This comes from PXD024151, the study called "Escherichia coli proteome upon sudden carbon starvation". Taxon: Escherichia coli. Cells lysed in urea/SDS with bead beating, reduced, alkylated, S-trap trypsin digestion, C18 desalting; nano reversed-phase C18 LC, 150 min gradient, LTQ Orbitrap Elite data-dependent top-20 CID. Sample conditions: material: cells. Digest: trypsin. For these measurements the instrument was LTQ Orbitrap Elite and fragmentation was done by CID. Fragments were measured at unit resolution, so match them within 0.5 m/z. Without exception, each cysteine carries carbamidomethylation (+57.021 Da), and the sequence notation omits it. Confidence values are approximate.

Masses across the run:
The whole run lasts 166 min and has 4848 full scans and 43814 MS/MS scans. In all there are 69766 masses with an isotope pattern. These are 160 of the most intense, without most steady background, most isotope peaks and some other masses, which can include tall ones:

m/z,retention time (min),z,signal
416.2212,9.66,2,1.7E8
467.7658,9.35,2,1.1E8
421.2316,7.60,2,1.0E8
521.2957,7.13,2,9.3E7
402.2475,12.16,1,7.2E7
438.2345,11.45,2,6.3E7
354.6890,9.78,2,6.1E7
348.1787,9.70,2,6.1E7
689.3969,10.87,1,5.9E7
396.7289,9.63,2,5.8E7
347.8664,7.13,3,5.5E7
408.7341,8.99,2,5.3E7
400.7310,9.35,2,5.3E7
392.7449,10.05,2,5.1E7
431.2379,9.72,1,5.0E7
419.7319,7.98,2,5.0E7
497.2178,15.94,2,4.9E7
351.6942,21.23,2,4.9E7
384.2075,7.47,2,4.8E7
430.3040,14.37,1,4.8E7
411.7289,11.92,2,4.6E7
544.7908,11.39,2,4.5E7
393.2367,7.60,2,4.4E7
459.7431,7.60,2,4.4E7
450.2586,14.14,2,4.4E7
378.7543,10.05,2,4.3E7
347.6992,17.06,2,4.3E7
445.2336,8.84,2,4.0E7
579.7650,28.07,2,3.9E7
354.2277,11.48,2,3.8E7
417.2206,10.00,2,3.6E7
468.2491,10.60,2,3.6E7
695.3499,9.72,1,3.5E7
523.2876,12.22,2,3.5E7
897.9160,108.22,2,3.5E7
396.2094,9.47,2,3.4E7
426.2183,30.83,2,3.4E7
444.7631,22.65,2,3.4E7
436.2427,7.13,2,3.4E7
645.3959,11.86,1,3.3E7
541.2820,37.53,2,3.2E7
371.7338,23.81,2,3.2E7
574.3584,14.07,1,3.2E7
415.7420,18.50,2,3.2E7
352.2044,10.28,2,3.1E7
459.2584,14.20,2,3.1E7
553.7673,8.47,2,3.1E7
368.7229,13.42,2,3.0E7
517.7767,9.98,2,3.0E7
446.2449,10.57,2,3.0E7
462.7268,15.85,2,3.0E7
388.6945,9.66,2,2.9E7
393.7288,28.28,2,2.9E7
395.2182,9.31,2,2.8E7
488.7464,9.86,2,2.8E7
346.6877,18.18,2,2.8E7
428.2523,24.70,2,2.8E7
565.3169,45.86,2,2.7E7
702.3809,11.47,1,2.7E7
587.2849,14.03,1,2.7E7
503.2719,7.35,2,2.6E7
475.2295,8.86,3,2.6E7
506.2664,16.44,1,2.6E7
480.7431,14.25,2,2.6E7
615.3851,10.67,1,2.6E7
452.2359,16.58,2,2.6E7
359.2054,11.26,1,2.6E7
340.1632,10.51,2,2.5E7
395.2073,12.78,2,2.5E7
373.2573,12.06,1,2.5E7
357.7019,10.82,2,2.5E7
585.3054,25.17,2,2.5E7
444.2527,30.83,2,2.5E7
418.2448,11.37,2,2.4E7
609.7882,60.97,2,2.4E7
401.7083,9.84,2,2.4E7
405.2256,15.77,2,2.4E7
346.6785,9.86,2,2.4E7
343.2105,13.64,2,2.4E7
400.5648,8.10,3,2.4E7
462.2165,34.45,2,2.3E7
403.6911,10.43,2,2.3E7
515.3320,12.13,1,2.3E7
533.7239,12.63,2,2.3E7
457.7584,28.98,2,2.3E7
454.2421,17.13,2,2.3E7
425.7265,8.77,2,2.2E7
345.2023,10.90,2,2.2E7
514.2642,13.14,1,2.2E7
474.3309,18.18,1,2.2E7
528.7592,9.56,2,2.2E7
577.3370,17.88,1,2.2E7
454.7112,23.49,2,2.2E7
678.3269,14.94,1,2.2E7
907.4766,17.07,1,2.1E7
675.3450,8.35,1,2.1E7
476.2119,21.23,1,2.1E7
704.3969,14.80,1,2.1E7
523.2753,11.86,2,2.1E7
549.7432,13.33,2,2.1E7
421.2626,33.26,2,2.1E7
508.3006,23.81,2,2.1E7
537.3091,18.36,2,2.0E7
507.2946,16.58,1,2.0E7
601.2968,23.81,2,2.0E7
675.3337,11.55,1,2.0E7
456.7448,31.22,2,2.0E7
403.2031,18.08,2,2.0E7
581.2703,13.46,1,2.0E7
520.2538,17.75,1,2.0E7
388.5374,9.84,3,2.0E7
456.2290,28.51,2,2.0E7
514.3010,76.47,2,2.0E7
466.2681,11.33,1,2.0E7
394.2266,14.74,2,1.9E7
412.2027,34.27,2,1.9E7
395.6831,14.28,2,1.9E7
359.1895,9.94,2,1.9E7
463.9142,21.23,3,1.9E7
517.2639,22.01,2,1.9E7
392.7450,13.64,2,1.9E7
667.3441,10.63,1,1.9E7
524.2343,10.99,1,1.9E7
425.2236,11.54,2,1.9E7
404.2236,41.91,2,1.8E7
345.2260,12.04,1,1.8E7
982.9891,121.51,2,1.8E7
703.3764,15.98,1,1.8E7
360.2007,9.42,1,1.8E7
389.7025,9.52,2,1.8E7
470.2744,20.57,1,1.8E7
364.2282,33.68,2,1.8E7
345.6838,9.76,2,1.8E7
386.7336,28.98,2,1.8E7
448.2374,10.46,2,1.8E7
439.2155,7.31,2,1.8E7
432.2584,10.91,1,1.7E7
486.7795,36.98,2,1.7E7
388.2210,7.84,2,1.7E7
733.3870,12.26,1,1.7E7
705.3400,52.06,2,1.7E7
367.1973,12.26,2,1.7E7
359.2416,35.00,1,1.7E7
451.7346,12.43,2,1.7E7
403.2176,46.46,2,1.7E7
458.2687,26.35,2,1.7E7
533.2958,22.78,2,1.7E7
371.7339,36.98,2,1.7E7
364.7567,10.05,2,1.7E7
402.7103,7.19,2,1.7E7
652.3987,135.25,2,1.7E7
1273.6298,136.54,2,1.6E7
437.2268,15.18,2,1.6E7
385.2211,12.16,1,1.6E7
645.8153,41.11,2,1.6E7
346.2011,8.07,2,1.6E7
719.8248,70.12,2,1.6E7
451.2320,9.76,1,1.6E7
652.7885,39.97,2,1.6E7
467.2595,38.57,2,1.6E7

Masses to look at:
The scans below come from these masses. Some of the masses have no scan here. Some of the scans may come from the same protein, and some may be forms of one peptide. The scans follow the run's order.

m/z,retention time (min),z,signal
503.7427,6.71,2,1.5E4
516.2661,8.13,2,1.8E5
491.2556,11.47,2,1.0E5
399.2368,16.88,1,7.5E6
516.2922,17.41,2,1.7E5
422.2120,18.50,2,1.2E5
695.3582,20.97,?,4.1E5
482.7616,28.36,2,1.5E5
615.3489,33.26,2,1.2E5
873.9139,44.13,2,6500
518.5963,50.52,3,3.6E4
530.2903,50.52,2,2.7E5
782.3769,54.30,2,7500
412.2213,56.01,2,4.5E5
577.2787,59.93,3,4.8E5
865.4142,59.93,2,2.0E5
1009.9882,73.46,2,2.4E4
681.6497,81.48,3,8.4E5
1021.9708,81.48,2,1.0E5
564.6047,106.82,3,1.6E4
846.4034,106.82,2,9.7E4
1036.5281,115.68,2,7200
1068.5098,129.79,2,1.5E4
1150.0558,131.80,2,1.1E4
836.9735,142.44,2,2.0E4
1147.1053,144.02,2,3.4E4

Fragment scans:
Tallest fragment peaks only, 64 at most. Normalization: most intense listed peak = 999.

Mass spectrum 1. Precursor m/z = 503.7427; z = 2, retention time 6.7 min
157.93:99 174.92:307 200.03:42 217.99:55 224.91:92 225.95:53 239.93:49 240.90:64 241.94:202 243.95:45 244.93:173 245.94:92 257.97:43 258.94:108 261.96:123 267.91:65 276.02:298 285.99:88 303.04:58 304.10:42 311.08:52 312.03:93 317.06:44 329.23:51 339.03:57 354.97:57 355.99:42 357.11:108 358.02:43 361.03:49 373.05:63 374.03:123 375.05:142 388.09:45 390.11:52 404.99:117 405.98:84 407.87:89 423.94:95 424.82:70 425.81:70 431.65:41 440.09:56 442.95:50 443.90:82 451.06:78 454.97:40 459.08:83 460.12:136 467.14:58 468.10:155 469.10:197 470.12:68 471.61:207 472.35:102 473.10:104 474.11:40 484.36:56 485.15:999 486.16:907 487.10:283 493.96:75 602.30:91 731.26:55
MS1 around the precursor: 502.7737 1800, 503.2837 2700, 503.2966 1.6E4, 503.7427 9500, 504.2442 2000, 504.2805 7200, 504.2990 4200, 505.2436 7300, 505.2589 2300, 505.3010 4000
Hits:
- M[+15.9949]QEGQNRK (0.90)
Fragment ions:
m/z 303.04: y2
m/z 602.30: y5
m/z 731.26: y6
m/z 276.02: b2
m/z 404.99: b3
m/z 257.97: b2-H2O
m/z 258.94: b2-NH3
m/z 388.09: b3-NH3

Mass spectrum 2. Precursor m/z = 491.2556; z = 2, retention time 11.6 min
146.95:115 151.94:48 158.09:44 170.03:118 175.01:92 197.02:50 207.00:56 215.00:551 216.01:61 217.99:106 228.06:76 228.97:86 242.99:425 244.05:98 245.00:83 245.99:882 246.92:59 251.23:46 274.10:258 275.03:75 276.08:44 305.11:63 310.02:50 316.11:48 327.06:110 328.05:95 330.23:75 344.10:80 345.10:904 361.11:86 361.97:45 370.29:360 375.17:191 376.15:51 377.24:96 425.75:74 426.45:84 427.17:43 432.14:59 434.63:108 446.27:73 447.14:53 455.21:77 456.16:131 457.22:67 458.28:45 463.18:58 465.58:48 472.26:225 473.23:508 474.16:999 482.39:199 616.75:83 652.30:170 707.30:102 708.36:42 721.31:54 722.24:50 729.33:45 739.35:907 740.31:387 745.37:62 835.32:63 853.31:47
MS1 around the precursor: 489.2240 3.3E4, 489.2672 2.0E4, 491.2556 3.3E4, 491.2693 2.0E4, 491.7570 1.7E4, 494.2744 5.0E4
Hits:
- LESGYREK (0.99)
Fragment ions:
m/z 146.95: y1
m/z 432.14: y3
m/z 652.30: y5
m/z 739.35: y6
m/z 370.29: y6 2+
m/z 434.63: y7 2+
m/z 242.99: b2
m/z 330.23: b3
m/z 835.32: b7
m/z 721.31: y6-H2O
m/z 215.00: a2
m/z 482.39: precursor-H2O 2+
m/z 740.31: y6 iso1

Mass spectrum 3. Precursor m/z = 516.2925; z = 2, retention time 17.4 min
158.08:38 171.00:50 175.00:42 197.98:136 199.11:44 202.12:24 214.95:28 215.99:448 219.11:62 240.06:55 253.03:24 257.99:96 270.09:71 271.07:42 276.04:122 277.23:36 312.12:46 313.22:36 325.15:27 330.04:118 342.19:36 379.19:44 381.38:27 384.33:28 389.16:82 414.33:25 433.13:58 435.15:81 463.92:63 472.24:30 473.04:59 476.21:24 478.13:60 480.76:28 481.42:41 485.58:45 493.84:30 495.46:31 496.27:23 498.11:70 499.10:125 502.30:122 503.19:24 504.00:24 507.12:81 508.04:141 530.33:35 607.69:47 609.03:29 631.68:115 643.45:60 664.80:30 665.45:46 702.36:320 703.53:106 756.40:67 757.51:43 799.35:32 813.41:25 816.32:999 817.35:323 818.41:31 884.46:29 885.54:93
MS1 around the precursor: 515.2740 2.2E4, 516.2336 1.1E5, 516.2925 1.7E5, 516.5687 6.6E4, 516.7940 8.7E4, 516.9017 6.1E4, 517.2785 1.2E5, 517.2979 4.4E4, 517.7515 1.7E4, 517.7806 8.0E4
Hits:
- SKNAELIEK (0.99)
Fragment ions:
m/z 276.04: y2
m/z 389.16: y3
m/z 502.30: y4
m/z 702.36: y6
m/z 816.32: y7
m/z 215.99: b2
m/z 330.04: b3
m/z 530.33: b5
m/z 643.45: b6
m/z 756.40: b7
m/z 885.54: b8
m/z 257.99: y2-H2O
m/z 799.35: y7-NH3
m/z 197.98: b2-H2O
m/z 312.12: b3-H2O
m/z 507.12: precursor-H2O 2+
m/z 503.19: y4 iso1
m/z 703.53: y6 iso1
m/z 817.35: y7 iso1

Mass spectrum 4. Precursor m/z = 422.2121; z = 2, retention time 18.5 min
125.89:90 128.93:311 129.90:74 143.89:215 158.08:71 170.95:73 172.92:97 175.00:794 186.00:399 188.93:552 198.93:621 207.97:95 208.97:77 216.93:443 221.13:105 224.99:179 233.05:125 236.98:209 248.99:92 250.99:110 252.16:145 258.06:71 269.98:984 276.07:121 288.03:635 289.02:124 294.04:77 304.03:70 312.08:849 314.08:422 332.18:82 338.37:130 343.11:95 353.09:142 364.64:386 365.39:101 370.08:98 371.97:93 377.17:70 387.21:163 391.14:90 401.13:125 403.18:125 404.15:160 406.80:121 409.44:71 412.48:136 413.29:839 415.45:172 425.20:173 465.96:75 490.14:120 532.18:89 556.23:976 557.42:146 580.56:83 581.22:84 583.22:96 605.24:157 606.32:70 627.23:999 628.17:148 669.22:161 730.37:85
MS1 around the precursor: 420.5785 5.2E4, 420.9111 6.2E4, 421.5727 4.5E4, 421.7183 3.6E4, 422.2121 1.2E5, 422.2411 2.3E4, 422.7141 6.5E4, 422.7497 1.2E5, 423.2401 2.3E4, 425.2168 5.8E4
Hits:
- DTAMLHR (0.99)
Fragment ions:
m/z 175.00: y1
m/z 312.08: y2
m/z 425.20: y3
m/z 556.23: y4
m/z 627.23: y5
m/z 314.08: y5 2+
m/z 364.64: y6 2+
m/z 216.93: b2
m/z 288.03: b3
m/z 532.18: b5
m/z 669.22: b6
m/z 158.08: y1-NH3
m/z 294.04: y2-H2O
m/z 198.93: b2-H2O
m/z 269.98: b3-H2O
m/z 401.13: b4-H2O
m/z 188.93: a2
m/z 413.29: precursor-H2O 2+
m/z 557.42: y4 iso1
m/z 628.17: y5 iso1

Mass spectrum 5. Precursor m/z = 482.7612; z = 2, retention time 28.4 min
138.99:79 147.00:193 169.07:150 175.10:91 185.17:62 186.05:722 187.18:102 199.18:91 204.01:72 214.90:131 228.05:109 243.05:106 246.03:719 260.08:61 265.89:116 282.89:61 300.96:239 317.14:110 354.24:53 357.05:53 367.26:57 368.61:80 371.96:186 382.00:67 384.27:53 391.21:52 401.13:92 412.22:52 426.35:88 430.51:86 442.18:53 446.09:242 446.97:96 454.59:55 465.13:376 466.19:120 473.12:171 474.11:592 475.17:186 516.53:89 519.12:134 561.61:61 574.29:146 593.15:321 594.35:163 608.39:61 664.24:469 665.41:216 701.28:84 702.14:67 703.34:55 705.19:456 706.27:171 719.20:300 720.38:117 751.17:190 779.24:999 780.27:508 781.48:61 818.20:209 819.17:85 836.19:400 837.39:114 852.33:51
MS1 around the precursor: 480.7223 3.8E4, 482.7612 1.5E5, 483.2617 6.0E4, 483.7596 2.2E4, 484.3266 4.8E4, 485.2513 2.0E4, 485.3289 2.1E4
Hits:
- GKDAFAEVK (0.99)
Fragment ions:
m/z 147.00: y1
m/z 246.03: y2
m/z 446.09: y4
m/z 593.15: y5
m/z 664.24: y6
m/z 779.24: y7
m/z 186.05: b2
m/z 300.96: b3
m/z 371.96: b4
m/z 519.12: b5
m/z 719.20: b7
m/z 818.20: b8
m/z 228.05: y2-H2O
m/z 357.05: y3-H2O
m/z 282.89: b3-H2O
m/z 701.28: b7-H2O
m/z 446.97: y4 iso1
m/z 594.35: y5 iso1
m/z 665.41: y6 iso1
m/z 720.38: b7 iso1
m/z 780.27: y7 iso1
m/z 819.17: b8 iso1

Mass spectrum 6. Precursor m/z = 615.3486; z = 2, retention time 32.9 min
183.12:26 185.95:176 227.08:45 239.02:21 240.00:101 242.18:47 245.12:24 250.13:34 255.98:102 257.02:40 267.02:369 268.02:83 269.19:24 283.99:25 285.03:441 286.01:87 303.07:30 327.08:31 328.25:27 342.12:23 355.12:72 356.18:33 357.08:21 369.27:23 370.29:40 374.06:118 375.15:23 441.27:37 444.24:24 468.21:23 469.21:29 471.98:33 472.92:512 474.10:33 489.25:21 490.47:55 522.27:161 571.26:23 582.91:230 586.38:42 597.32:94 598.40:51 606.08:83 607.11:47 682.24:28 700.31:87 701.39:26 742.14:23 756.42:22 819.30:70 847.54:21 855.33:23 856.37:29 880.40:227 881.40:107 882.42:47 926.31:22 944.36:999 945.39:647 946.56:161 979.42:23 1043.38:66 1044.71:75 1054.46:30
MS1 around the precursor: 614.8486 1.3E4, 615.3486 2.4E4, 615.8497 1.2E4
Hits: unidentified

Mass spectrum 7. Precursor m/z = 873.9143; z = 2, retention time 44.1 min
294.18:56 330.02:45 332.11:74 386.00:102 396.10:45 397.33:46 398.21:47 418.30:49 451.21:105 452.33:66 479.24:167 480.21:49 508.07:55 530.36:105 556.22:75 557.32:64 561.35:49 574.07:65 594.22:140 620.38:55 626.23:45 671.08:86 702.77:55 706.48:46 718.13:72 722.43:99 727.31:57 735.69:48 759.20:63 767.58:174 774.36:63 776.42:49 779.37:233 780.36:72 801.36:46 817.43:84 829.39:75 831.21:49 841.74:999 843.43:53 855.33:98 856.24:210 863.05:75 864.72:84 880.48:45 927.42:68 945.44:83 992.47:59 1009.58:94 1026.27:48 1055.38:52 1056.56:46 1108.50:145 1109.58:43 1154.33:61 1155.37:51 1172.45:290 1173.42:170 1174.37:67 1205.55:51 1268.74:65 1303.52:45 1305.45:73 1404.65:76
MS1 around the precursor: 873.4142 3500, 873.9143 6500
Hits:
- VIETMYETGKDM[+15.9949]NAK as its M+1 isotope (0.99)
Fragment ions:
m/z 332.11: y3
m/z 479.24: y4
m/z 594.22: y5
m/z 722.43: y6
m/z 779.37: y7
m/z 880.48: y8
m/z 1009.58: y9
m/z 1172.45: y10
m/z 1303.52: y11
m/z 1404.65: y12
m/z 702.77: y12 2+
m/z 767.58: y13 2+
m/z 992.47: y9-NH3
m/z 556.22: b5-H2O
m/z 864.72: precursor-H2O 2+
m/z 480.21: y4 iso1
m/z 780.36: y7 iso1
m/z 1173.42: y10 iso1

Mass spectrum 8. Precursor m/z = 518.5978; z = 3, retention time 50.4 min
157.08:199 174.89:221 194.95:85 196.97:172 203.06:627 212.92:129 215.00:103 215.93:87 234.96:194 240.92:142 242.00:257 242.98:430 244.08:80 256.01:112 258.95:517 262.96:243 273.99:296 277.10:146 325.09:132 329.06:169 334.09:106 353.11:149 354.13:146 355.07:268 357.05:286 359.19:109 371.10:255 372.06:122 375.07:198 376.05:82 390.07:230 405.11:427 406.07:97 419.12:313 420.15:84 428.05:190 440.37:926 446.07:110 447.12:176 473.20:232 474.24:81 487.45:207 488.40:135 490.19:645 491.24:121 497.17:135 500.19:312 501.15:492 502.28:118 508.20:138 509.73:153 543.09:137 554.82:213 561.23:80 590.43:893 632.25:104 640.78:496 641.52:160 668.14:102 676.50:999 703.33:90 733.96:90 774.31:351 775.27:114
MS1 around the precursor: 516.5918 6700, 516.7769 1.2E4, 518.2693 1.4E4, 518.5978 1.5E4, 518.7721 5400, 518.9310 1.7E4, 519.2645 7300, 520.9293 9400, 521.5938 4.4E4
Hits:
- SDATADQHQLQALR (0.99)
Fragment ions:
m/z 359.19: y3
m/z 497.17: y8 2+
m/z 554.82: y9 2+
m/z 590.43: y10 2+
m/z 640.78: y11 2+
m/z 676.50: y12 2+
m/z 733.96: y13 2+
m/z 203.06: b2
m/z 273.99: b3
m/z 375.07: b4
m/z 446.07: b5
m/z 561.23: b6
m/z 157.08: y1-H2O
m/z 256.01: b3-H2O
m/z 357.05: b4-H2O
m/z 174.89: y1 or a2

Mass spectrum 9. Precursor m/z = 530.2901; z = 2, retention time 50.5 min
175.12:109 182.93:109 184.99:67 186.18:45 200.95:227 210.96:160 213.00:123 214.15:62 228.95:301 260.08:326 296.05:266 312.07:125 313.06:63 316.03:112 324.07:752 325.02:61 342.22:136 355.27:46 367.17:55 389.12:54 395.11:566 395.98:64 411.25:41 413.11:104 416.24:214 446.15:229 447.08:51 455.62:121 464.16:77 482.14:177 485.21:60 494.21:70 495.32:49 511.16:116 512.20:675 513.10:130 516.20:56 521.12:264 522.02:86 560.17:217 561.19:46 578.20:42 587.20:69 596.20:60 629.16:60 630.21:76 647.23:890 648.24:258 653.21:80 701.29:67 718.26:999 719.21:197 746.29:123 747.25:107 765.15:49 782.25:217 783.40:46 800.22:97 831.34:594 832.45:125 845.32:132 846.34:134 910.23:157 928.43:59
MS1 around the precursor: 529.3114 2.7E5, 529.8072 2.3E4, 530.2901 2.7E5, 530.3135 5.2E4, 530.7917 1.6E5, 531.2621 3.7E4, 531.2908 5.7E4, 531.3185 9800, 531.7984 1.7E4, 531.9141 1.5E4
Hits:
- EVIASNGEKL (0.99)
Fragment ions:
m/z 260.08: y2
m/z 389.12: y3
m/z 446.15: y4
m/z 560.17: y5
m/z 647.23: y6
m/z 718.26: y7
m/z 831.34: y8
m/z 416.24: y8 2+
m/z 228.95: b2
m/z 342.22: b3
m/z 413.11: b4
m/z 800.22: b8
m/z 928.43: b9
m/z 629.16: y6-H2O
m/z 630.21: y6-NH3
m/z 701.29: y7-NH3
m/z 210.96: b2-H2O
m/z 395.11: b4-H2O
m/z 482.14: b5-H2O
m/z 596.20: b6-H2O
m/z 653.21: b7-H2O
m/z 782.25: b8-H2O
m/z 200.95: a2
m/z 324.07: b3-H2O or y6 2+
m/z 521.12: precursor-H2O 2+
m/z 395.98: b4-H2O iso1
m/z 447.08: y4 iso1
m/z 561.19: y5 iso1
m/z 648.24: y6 iso1
m/z 719.21: y7 iso1
m/z 832.45: y8 iso1

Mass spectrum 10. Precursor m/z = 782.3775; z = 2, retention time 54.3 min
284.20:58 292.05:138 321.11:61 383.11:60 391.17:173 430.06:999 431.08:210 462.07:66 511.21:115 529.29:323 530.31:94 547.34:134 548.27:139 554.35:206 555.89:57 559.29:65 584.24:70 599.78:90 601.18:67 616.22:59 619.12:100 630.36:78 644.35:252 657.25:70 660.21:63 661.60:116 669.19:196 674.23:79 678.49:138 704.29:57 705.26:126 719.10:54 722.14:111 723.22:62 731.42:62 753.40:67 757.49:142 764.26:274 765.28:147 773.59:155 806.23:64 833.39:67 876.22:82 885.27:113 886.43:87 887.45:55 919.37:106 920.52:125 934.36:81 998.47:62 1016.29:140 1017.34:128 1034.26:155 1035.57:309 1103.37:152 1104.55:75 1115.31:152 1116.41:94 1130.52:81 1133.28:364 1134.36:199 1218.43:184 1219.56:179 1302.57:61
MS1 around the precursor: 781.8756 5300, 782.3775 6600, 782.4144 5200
Hits:
- SEKDSMGAIDVPADK as its M+1 isotope (0.99)
Fragment ions:
m/z 430.06: y4
m/z 529.29: y5
m/z 644.35: y6
m/z 757.49: y7
m/z 885.27: y9
m/z 1103.37: y11
m/z 1218.43: y12
m/z 547.34: b5
m/z 806.23: b8
m/z 919.37: b9
m/z 1034.26: b10
m/z 1133.28: b11
m/z 511.21: y5-H2O
m/z 998.47: y10-H2O
m/z 660.21: b6-H2O
m/z 1115.31: b11-H2O
m/z 1016.29: y10 or b10-H2O
m/z 431.08: y4 iso1
m/z 530.31: y5 iso1
m/z 1104.55: y11 iso1
m/z 1134.36: b11 iso1

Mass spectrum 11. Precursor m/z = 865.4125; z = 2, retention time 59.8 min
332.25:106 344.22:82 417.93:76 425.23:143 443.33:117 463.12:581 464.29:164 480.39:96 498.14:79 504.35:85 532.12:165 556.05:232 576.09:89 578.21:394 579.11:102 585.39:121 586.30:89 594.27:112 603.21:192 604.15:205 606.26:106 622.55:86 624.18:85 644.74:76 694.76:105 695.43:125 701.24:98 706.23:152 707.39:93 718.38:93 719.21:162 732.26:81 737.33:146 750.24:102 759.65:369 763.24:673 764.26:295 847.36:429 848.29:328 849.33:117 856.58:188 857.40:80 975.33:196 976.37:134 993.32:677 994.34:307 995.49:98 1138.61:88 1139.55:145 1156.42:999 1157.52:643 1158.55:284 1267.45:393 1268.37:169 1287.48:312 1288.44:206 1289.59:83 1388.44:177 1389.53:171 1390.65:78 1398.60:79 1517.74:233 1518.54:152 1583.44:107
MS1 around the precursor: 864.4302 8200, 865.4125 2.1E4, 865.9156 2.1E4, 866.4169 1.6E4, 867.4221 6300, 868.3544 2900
Hits:
- VIETMYETGKDMNAK (0.99)
Fragment ions:
m/z 463.12: y4
m/z 578.21: y5
m/z 706.23: y6
m/z 763.24: y7
m/z 993.32: y9
m/z 1156.42: y10
m/z 1287.48: y11
m/z 644.74: y11 2+
m/z 1388.44: y12
m/z 694.76: y12 2+
m/z 759.65: y13 2+
m/z 737.33: b6
m/z 1267.45: b11
m/z 1398.60: b12
m/z 975.33: y9-H2O
m/z 425.23: b4-H2O
m/z 719.21: b6-H2O
m/z 856.58: precursor-H2O 2+
m/z 464.29: y4 iso1
m/z 579.11: y5 iso1
m/z 764.26: y7 iso1
m/z 994.34: y9 iso1
m/z 1157.52: y10 iso1
m/z 1268.37: b11 iso1
m/z 1288.44: y11 iso1
m/z 1389.53: y12 iso1

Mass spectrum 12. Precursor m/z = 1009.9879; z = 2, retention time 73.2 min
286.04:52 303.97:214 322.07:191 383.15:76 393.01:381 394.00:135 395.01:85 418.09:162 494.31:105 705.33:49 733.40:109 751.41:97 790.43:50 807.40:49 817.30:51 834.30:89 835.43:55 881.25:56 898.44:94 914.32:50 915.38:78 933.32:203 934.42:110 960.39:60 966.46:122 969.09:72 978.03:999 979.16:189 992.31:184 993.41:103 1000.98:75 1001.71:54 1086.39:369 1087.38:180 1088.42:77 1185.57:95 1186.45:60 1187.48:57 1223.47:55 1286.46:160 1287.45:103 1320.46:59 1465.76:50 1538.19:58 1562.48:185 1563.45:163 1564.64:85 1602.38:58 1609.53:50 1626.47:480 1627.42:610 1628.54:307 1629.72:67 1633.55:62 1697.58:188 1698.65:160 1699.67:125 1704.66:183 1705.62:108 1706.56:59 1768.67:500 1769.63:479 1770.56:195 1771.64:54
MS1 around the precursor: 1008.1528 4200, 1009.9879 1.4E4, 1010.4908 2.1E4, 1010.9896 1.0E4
Hits:
- HIAAPNETVSTM[+15.9949]GFEAATR (0.99)
Fragment ions:
m/z 418.09: y4
m/z 751.41: y7
m/z 898.44: y8
m/z 1086.39: y10
m/z 1185.57: y11
m/z 1286.46: y12
m/z 1626.47: y15
m/z 1697.58: y16
m/z 1768.67: y17
m/z 322.07: b3
m/z 393.01: b4
m/z 834.30: b8
m/z 933.32: b9
m/z 881.25: y8-NH3
m/z 1609.53: y15-NH3
m/z 303.97: b3-H2O
m/z 817.30: b8-NH3
m/z 915.38: b9-H2O
m/z 705.33: a7
m/z 1000.98: precursor-H2O 2+
m/z 394.00: b4 iso1
m/z 835.43: b8 iso1
m/z 934.42: b9 iso1
m/z 1087.38: y10 iso1
m/z 1186.45: y11 iso1
m/z 1287.45: y12 iso1
m/z 1698.65: y16 iso1
m/z 1769.63: y17 iso1

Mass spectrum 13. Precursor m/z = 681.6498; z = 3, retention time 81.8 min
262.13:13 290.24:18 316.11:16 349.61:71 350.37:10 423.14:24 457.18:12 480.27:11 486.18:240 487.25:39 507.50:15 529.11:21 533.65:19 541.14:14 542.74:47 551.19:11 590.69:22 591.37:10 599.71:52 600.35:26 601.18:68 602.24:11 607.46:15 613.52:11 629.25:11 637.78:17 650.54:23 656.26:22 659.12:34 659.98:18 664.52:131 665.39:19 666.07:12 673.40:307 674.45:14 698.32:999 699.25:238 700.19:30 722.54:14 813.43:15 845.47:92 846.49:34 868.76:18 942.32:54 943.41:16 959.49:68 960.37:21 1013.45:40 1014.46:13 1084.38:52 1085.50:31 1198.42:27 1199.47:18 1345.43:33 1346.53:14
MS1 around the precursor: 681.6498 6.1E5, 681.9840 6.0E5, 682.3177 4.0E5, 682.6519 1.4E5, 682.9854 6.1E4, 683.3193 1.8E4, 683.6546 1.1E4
Hits:
- TVTHMQDEAANFPDPVDR (0.99)
Fragment ions:
m/z 486.18: y4
m/z 601.18: y5
m/z 698.32: y6
m/z 845.47: y7
m/z 423.14: y7 2+
m/z 959.49: y8
m/z 1013.45: b9
m/z 1084.38: b10
m/z 1198.42: b11
m/z 599.71: b11 2+
m/z 590.69: b11-H2O 2+
m/z 664.52: y12-H2O 2+ or b12-H2O 2+
m/z 673.40: y12 2+ or b12 2+
m/z 487.25: y4 iso1
m/z 602.24: y5 iso1
m/z 699.25: y6 iso1
m/z 846.49: y7 iso1
m/z 960.37: y8 iso1
m/z 1014.46: b9 iso1
m/z 1085.50: b10 iso1
m/z 1199.47: b11 iso1

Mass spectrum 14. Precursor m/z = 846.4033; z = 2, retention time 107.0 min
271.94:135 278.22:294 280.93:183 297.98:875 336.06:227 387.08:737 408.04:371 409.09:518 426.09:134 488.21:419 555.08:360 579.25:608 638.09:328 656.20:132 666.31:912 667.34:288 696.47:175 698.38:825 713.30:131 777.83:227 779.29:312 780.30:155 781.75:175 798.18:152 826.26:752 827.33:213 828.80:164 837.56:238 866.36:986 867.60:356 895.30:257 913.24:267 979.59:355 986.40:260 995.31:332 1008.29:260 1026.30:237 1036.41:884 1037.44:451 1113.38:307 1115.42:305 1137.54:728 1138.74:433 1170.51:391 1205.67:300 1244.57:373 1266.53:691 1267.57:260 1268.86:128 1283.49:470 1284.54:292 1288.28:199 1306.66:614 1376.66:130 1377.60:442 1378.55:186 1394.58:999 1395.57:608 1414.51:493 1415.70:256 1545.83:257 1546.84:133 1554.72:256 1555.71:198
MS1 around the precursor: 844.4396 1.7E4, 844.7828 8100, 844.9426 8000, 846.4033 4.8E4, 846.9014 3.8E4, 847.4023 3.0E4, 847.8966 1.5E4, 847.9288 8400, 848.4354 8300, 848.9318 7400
Hits:
- HCQETGLSLSGLMMK (0.99)
Fragment ions:
m/z 409.09: y3
m/z 579.25: y5
m/z 666.31: y6
m/z 779.29: y7
m/z 866.36: y8
m/z 979.59: y9
m/z 1036.41: y10
m/z 1137.54: y11
m/z 1266.53: y12
m/z 1394.58: y13
m/z 1554.72: y14
m/z 777.83: y14 2+
m/z 297.98: b2
m/z 426.09: b3
m/z 555.08: b4
m/z 656.20: b5
m/z 713.30: b6
m/z 826.26: b7
m/z 913.24: b8
m/z 1026.30: b9
m/z 1113.38: b10
m/z 1170.51: b11
m/z 1283.49: b12
m/z 1414.51: b13
m/z 1376.66: y13-H2O
m/z 280.93: b2-NH3
m/z 408.04: b3-H2O
m/z 638.09: b5-H2O
m/z 895.30: b8-H2O
m/z 1008.29: b9-H2O
m/z 837.56: precursor-H2O 2+
m/z 667.34: y6 iso1
m/z 780.30: y7 iso1
m/z 827.33: b7 iso1
m/z 1037.44: y10 iso1
m/z 1138.74: y11 iso1
m/z 1267.57: y12 iso1
m/z 1284.54: b12 iso1
m/z 1395.57: y13 iso1
m/z 1415.70: b13 iso1
m/z 1555.71: y14 iso1

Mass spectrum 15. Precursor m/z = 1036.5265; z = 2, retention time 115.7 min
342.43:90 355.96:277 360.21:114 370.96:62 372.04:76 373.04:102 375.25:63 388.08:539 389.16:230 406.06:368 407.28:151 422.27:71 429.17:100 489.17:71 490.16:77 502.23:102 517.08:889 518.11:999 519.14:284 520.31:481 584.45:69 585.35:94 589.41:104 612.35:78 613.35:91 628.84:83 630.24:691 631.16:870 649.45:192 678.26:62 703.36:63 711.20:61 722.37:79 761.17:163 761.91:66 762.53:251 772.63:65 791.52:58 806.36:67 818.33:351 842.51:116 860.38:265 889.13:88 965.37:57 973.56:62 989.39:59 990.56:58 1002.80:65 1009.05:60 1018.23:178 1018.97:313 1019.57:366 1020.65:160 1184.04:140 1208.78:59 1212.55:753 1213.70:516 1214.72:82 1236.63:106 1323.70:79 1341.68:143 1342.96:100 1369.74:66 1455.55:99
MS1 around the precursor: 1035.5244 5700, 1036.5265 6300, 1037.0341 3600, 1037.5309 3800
Hits:
- MTLSGQLEPILADNNTAAGR (0.90)
Fragment ions:
m/z 589.41: y6
m/z 818.33: y8
m/z 502.23: y10 2+
m/z 1212.55: y12
m/z 1341.68: y13
m/z 490.16: b5
m/z 860.38: b8
m/z 1369.74: b13
m/z 1323.70: y13-H2O
m/z 842.51: b8-H2O
m/z 1236.63: b12-H2O
m/z 1213.70: y12 iso1

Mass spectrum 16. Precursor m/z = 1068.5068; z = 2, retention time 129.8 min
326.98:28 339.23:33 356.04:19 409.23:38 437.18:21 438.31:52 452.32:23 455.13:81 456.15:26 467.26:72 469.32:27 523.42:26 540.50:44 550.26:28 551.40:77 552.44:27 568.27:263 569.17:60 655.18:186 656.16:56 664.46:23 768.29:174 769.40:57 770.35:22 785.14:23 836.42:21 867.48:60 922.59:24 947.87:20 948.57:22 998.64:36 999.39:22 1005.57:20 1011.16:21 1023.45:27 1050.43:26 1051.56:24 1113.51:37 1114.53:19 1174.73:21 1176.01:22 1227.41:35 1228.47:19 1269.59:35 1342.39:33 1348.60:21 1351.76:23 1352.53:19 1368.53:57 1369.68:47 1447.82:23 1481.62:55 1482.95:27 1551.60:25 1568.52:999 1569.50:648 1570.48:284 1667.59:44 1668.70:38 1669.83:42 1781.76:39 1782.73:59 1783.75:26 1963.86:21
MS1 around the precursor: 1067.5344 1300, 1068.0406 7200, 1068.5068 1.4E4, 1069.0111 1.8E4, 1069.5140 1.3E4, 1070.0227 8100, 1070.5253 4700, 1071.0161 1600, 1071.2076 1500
Hits:
- IQINVPEDNDMVLGMYER (0.90)
Fragment ions:
m/z 467.26: y3
m/z 655.18: y5
m/z 768.29: y6
m/z 867.48: y7
m/z 998.64: y8
m/z 1113.51: y9
m/z 1227.41: y10
m/z 1342.39: y11
m/z 1568.52: y13
m/z 1667.59: y14
m/z 1781.76: y15
m/z 469.32: b4
m/z 568.27: b5
m/z 1023.45: b9
m/z 1269.59: b11
m/z 1368.53: b12
m/z 1481.62: b13
m/z 1551.60: y13-NH3
m/z 452.32: b4-NH3
m/z 550.26: b5-H2O
m/z 551.40: b5-NH3
m/z 1005.57: b9-H2O
m/z 552.44: b5-NH3 iso1
m/z 569.17: b5 iso1
m/z 656.16: y5 iso1
m/z 769.40: y6 iso1
m/z 1114.53: y9 iso1
m/z 1228.47: y10 iso1
m/z 1369.68: b12 iso1
m/z 1569.50: y13 iso1
m/z 1668.70: y14 iso1

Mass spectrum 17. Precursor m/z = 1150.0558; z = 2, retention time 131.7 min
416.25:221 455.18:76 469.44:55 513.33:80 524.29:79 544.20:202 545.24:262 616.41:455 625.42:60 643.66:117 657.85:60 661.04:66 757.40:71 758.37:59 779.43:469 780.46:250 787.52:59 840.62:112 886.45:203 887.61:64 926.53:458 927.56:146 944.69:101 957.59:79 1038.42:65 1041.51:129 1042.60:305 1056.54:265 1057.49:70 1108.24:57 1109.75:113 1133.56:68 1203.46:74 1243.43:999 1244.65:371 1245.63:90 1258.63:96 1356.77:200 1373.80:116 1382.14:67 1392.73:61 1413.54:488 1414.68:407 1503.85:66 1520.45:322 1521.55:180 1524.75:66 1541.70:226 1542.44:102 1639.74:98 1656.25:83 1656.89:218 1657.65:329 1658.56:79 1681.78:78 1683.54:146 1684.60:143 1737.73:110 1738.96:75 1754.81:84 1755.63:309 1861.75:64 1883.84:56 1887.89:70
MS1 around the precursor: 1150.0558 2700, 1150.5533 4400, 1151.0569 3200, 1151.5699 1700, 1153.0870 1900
Hits:
- VAEIMVDQGLSDDFYAEQLR (0.99)
Fragment ions:
m/z 416.25: y3
m/z 545.24: y4
m/z 616.41: y5
m/z 779.43: y6
m/z 926.53: y7
m/z 1041.51: y8
m/z 1243.43: y10
m/z 1356.77: y11
m/z 1413.54: y12
m/z 1541.70: y13
m/z 1656.89: y14
m/z 1755.63: y15
m/z 544.20: b5
m/z 886.45: b8
m/z 1056.54: b10
m/z 1258.63: b12
m/z 1373.80: b13
m/z 1520.45: b14
m/z 1683.54: b15
m/z 1754.81: b16
m/z 1883.84: b17
m/z 1524.75: y13-NH3
m/z 1639.74: y14-NH3
m/z 625.42: b6-H2O
m/z 1038.42: b10-H2O
m/z 1503.85: b14-NH3
m/z 1737.73: b16-NH3 or y15-H2O
m/z 780.46: y6 iso1
m/z 887.61: b8 iso1
m/z 927.56: y7 iso1
m/z 1057.49: b10 iso1
m/z 1414.68: y12 iso1
m/z 1521.55: b14 iso1
m/z 1684.60: b15 iso1

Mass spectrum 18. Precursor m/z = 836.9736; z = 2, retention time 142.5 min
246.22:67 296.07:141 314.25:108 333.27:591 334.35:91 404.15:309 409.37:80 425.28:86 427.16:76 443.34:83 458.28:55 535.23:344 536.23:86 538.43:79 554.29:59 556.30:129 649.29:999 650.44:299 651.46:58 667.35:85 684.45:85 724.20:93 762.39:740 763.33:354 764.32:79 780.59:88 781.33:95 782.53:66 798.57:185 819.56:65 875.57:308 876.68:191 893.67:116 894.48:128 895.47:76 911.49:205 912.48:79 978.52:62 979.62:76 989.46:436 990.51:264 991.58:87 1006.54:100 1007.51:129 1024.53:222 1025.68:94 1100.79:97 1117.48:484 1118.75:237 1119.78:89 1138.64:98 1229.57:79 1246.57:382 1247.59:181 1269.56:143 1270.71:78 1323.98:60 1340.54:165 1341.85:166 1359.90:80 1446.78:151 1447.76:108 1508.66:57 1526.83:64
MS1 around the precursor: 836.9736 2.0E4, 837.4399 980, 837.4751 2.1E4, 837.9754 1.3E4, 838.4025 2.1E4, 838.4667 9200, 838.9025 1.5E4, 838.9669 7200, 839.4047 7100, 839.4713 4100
Hits:
- ILSLEQNLLNMASVK (0.99)
Fragment ions:
m/z 246.22: y2
m/z 333.27: y3
m/z 404.15: y4
m/z 535.23: y5
m/z 649.29: y6
m/z 762.39: y7
m/z 875.57: y8
m/z 989.46: y9
m/z 1117.48: y10
m/z 1246.57: y11
m/z 1446.78: y13
m/z 780.59: y14 2+
m/z 314.25: b3
m/z 427.16: b4
m/z 556.30: b5
m/z 684.45: b6
m/z 911.49: b8
m/z 1024.53: b9
m/z 1138.64: b10
m/z 1269.56: b11
m/z 1340.54: b12
m/z 1526.83: b14
m/z 1229.57: y11-NH3
m/z 296.07: b3-H2O
m/z 409.37: b4-H2O
m/z 538.43: b5-H2O
m/z 667.35: b6-NH3
m/z 781.33: b7-NH3
m/z 894.48: b8-NH3
m/z 1006.54: b9-H2O
m/z 1007.51: b9-NH3
m/z 1508.66: b14-H2O
m/z 536.23: y5 iso1
m/z 650.44: y6 iso1
m/z 763.33: y7 iso1
m/z 876.68: y8 iso1
m/z 895.47: b8-NH3 iso1
m/z 912.48: b8 iso1
m/z 990.51: y9 iso1
m/z 1025.68: b9 iso1
m/z 1247.59: y11 iso1
m/z 1270.71: b11 iso1
m/z 1447.76: y13 iso1

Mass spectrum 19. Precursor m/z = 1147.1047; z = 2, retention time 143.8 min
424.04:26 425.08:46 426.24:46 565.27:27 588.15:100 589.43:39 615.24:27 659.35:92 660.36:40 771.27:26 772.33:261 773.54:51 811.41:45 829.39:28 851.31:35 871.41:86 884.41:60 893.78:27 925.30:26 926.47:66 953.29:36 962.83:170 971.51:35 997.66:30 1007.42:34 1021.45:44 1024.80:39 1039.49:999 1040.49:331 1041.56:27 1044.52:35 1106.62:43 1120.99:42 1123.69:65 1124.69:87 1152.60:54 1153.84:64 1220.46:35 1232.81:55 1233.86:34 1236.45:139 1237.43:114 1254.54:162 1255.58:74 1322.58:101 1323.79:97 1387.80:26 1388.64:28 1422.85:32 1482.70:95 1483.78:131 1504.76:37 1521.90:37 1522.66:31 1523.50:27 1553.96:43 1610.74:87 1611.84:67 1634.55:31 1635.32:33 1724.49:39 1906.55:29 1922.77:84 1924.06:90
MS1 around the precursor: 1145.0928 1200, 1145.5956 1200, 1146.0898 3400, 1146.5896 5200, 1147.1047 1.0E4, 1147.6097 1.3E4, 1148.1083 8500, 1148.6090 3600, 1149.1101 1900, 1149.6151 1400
Hits:
- VVTAPTNGACGIIPAVLAYYDK (0.99)
Fragment ions:
m/z 425.08: y3
m/z 588.15: y4
m/z 659.35: y5
m/z 772.33: y6
m/z 871.41: y7
m/z 1039.49: y9
m/z 1152.60: y10
m/z 1322.58: y12
m/z 1482.70: y13
m/z 1610.74: y15
m/z 1922.77: y18
m/z 997.66: y19 2+
m/z 811.41: b9
m/z 971.51: b10
m/z 1254.54: b13
m/z 925.30: y8-NH3
m/z 1021.45: y9-H2O
m/z 953.29: b10-H2O
m/z 1236.45: b13-H2O
m/z 1504.76: b16-NH3
m/z 660.36: y5 iso1
m/z 1040.49: y9 iso1
m/z 1237.43: b13-H2O iso1
m/z 1255.58: b13 iso1
m/z 1611.84: y15 iso1

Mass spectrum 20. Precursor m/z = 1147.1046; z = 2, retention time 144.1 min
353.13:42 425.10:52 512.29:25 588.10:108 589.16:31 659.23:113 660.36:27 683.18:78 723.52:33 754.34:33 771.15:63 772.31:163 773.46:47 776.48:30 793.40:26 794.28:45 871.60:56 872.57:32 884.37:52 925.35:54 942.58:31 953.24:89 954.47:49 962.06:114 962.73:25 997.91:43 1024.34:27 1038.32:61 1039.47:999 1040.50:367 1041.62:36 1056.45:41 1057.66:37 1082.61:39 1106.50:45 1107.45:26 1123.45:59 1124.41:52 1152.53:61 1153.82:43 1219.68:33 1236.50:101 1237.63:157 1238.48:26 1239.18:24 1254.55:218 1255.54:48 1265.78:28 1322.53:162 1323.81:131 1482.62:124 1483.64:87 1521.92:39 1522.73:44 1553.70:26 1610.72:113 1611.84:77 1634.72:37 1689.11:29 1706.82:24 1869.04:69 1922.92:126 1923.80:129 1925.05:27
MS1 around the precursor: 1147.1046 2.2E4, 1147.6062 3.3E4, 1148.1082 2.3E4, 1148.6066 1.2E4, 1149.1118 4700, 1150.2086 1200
The same precursor as scan 19 and at about the same time. The peaks in common include scan 19's y5, y6, y9, y10, y12, y13, y15 and y18.
Hits:
- VVTAPTNGACGIIPAVLAYYDK (0.99)
Fragment ions:
m/z 425.10: y3
m/z 588.10: y4
m/z 659.23: y5
m/z 772.31: y6
m/z 1039.47: y9
m/z 1152.53: y10
m/z 1322.53: y12
m/z 1482.62: y13
m/z 1553.70: y14
m/z 1610.72: y15
m/z 1922.92: y18
m/z 962.06: y18 2+
m/z 683.18: b7
m/z 1254.55: b13
m/z 1634.72: b17
m/z 1869.04: b19
m/z 754.34: y6-H2O
m/z 925.35: y8-NH3
m/z 1706.82: y16-H2O
m/z 353.13: b4-H2O
m/z 793.40: b9-H2O
m/z 794.28: b9-NH3
m/z 1123.45: b12-H2O
m/z 1236.50: b13-H2O
m/z 1237.63: b13-NH3
m/z 953.24: b10-H2O or y18-H2O 2+
m/z 589.16: y4 iso1
m/z 660.36: y5 iso1
m/z 773.46: y6 iso1
m/z 1040.50: y9 iso1
m/z 1238.48: b13-NH3 iso1
m/z 1255.54: b13 iso1
m/z 1483.64: y13 iso1
m/z 1611.84: y15 iso1
m/z 1923.80: y18 iso1

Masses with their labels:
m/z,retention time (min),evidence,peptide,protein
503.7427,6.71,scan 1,M[+15.9949]QEGQNRK,dksA
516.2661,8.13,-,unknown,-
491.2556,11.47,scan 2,LESGYREK,yajD
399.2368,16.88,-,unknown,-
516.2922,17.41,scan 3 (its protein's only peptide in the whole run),SKNAELIEK,lptC (rests on one peptide)
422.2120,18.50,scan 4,DTAMLHR,lasT
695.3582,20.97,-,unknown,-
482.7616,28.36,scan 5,GKDAFAEVK,waaP
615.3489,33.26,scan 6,unknown,-
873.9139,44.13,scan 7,VIETMYETGKDM[+15.9949]NAK as its M+1 isotope,sdaB (or a close relative)
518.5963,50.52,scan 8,SDATADQHQLQALR,lasT
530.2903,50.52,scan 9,EVIASNGEKL,bglA
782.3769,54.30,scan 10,SEKDSMGAIDVPADK as its M+1 isotope,fumC
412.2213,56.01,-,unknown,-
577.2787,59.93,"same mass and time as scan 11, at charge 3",VIETMYETGKDMNAK,sdaB (or a close relative)
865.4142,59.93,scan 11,VIETMYETGKDMNAK,sdaB (or a close relative)
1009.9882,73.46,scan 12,HIAAPNETVSTM[+15.9949]GFEAATR,fabH
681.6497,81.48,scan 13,TVTHMQDEAANFPDPVDR,dksA
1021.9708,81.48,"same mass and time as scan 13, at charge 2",TVTHMQDEAANFPDPVDR,dksA
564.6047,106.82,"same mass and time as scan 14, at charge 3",HCQETGLSLSGLMMK,sdaB
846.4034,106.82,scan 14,HCQETGLSLSGLMMK,sdaB
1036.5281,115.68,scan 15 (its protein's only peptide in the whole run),MTLSGQLEPILADNNTAAGR,viaA (rests on one peptide)
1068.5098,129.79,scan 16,IQINVPEDNDMVLGMYER,ypeA
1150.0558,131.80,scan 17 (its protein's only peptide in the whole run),VAEIMVDQGLSDDFYAEQLR,frmB (rests on one peptide)
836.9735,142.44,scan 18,ILSLEQNLLNMASVK,waaP
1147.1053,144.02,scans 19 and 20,VVTAPTNGACGIIPAVLAYYDK,sdaB (or a close relative)

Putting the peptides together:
- Scans 1 and 13: 2 peptides of RNA polymerase-binding transcription factor DksA (dksA, P0ABS3). These scans cover residues 1-8 and 58-75 of its 151 residues.
- Scans 4 and 8: 2 peptides of Uncharacterized tRNA/rRNA methyltransferase LasT (lasT, P37005). These scans cover residues 165-178 and 211-217 of its 228 residues.
- Scans 5 and 18: 2 peptides of Lipopolysaccharide core heptose(I) kinase WaaP (waaP, P25741). These scans cover residues 14-22 and 238-252 of its 265 residues.
- Scans 7, 11, 14, 19 and 20: 3 peptides of L-serine dehydratase 2 (sdaB, P30744). These scans cover residues 180-194, 281-302 and 424-438 of its 455 residues. 2 of the peptides could also come from a close relative.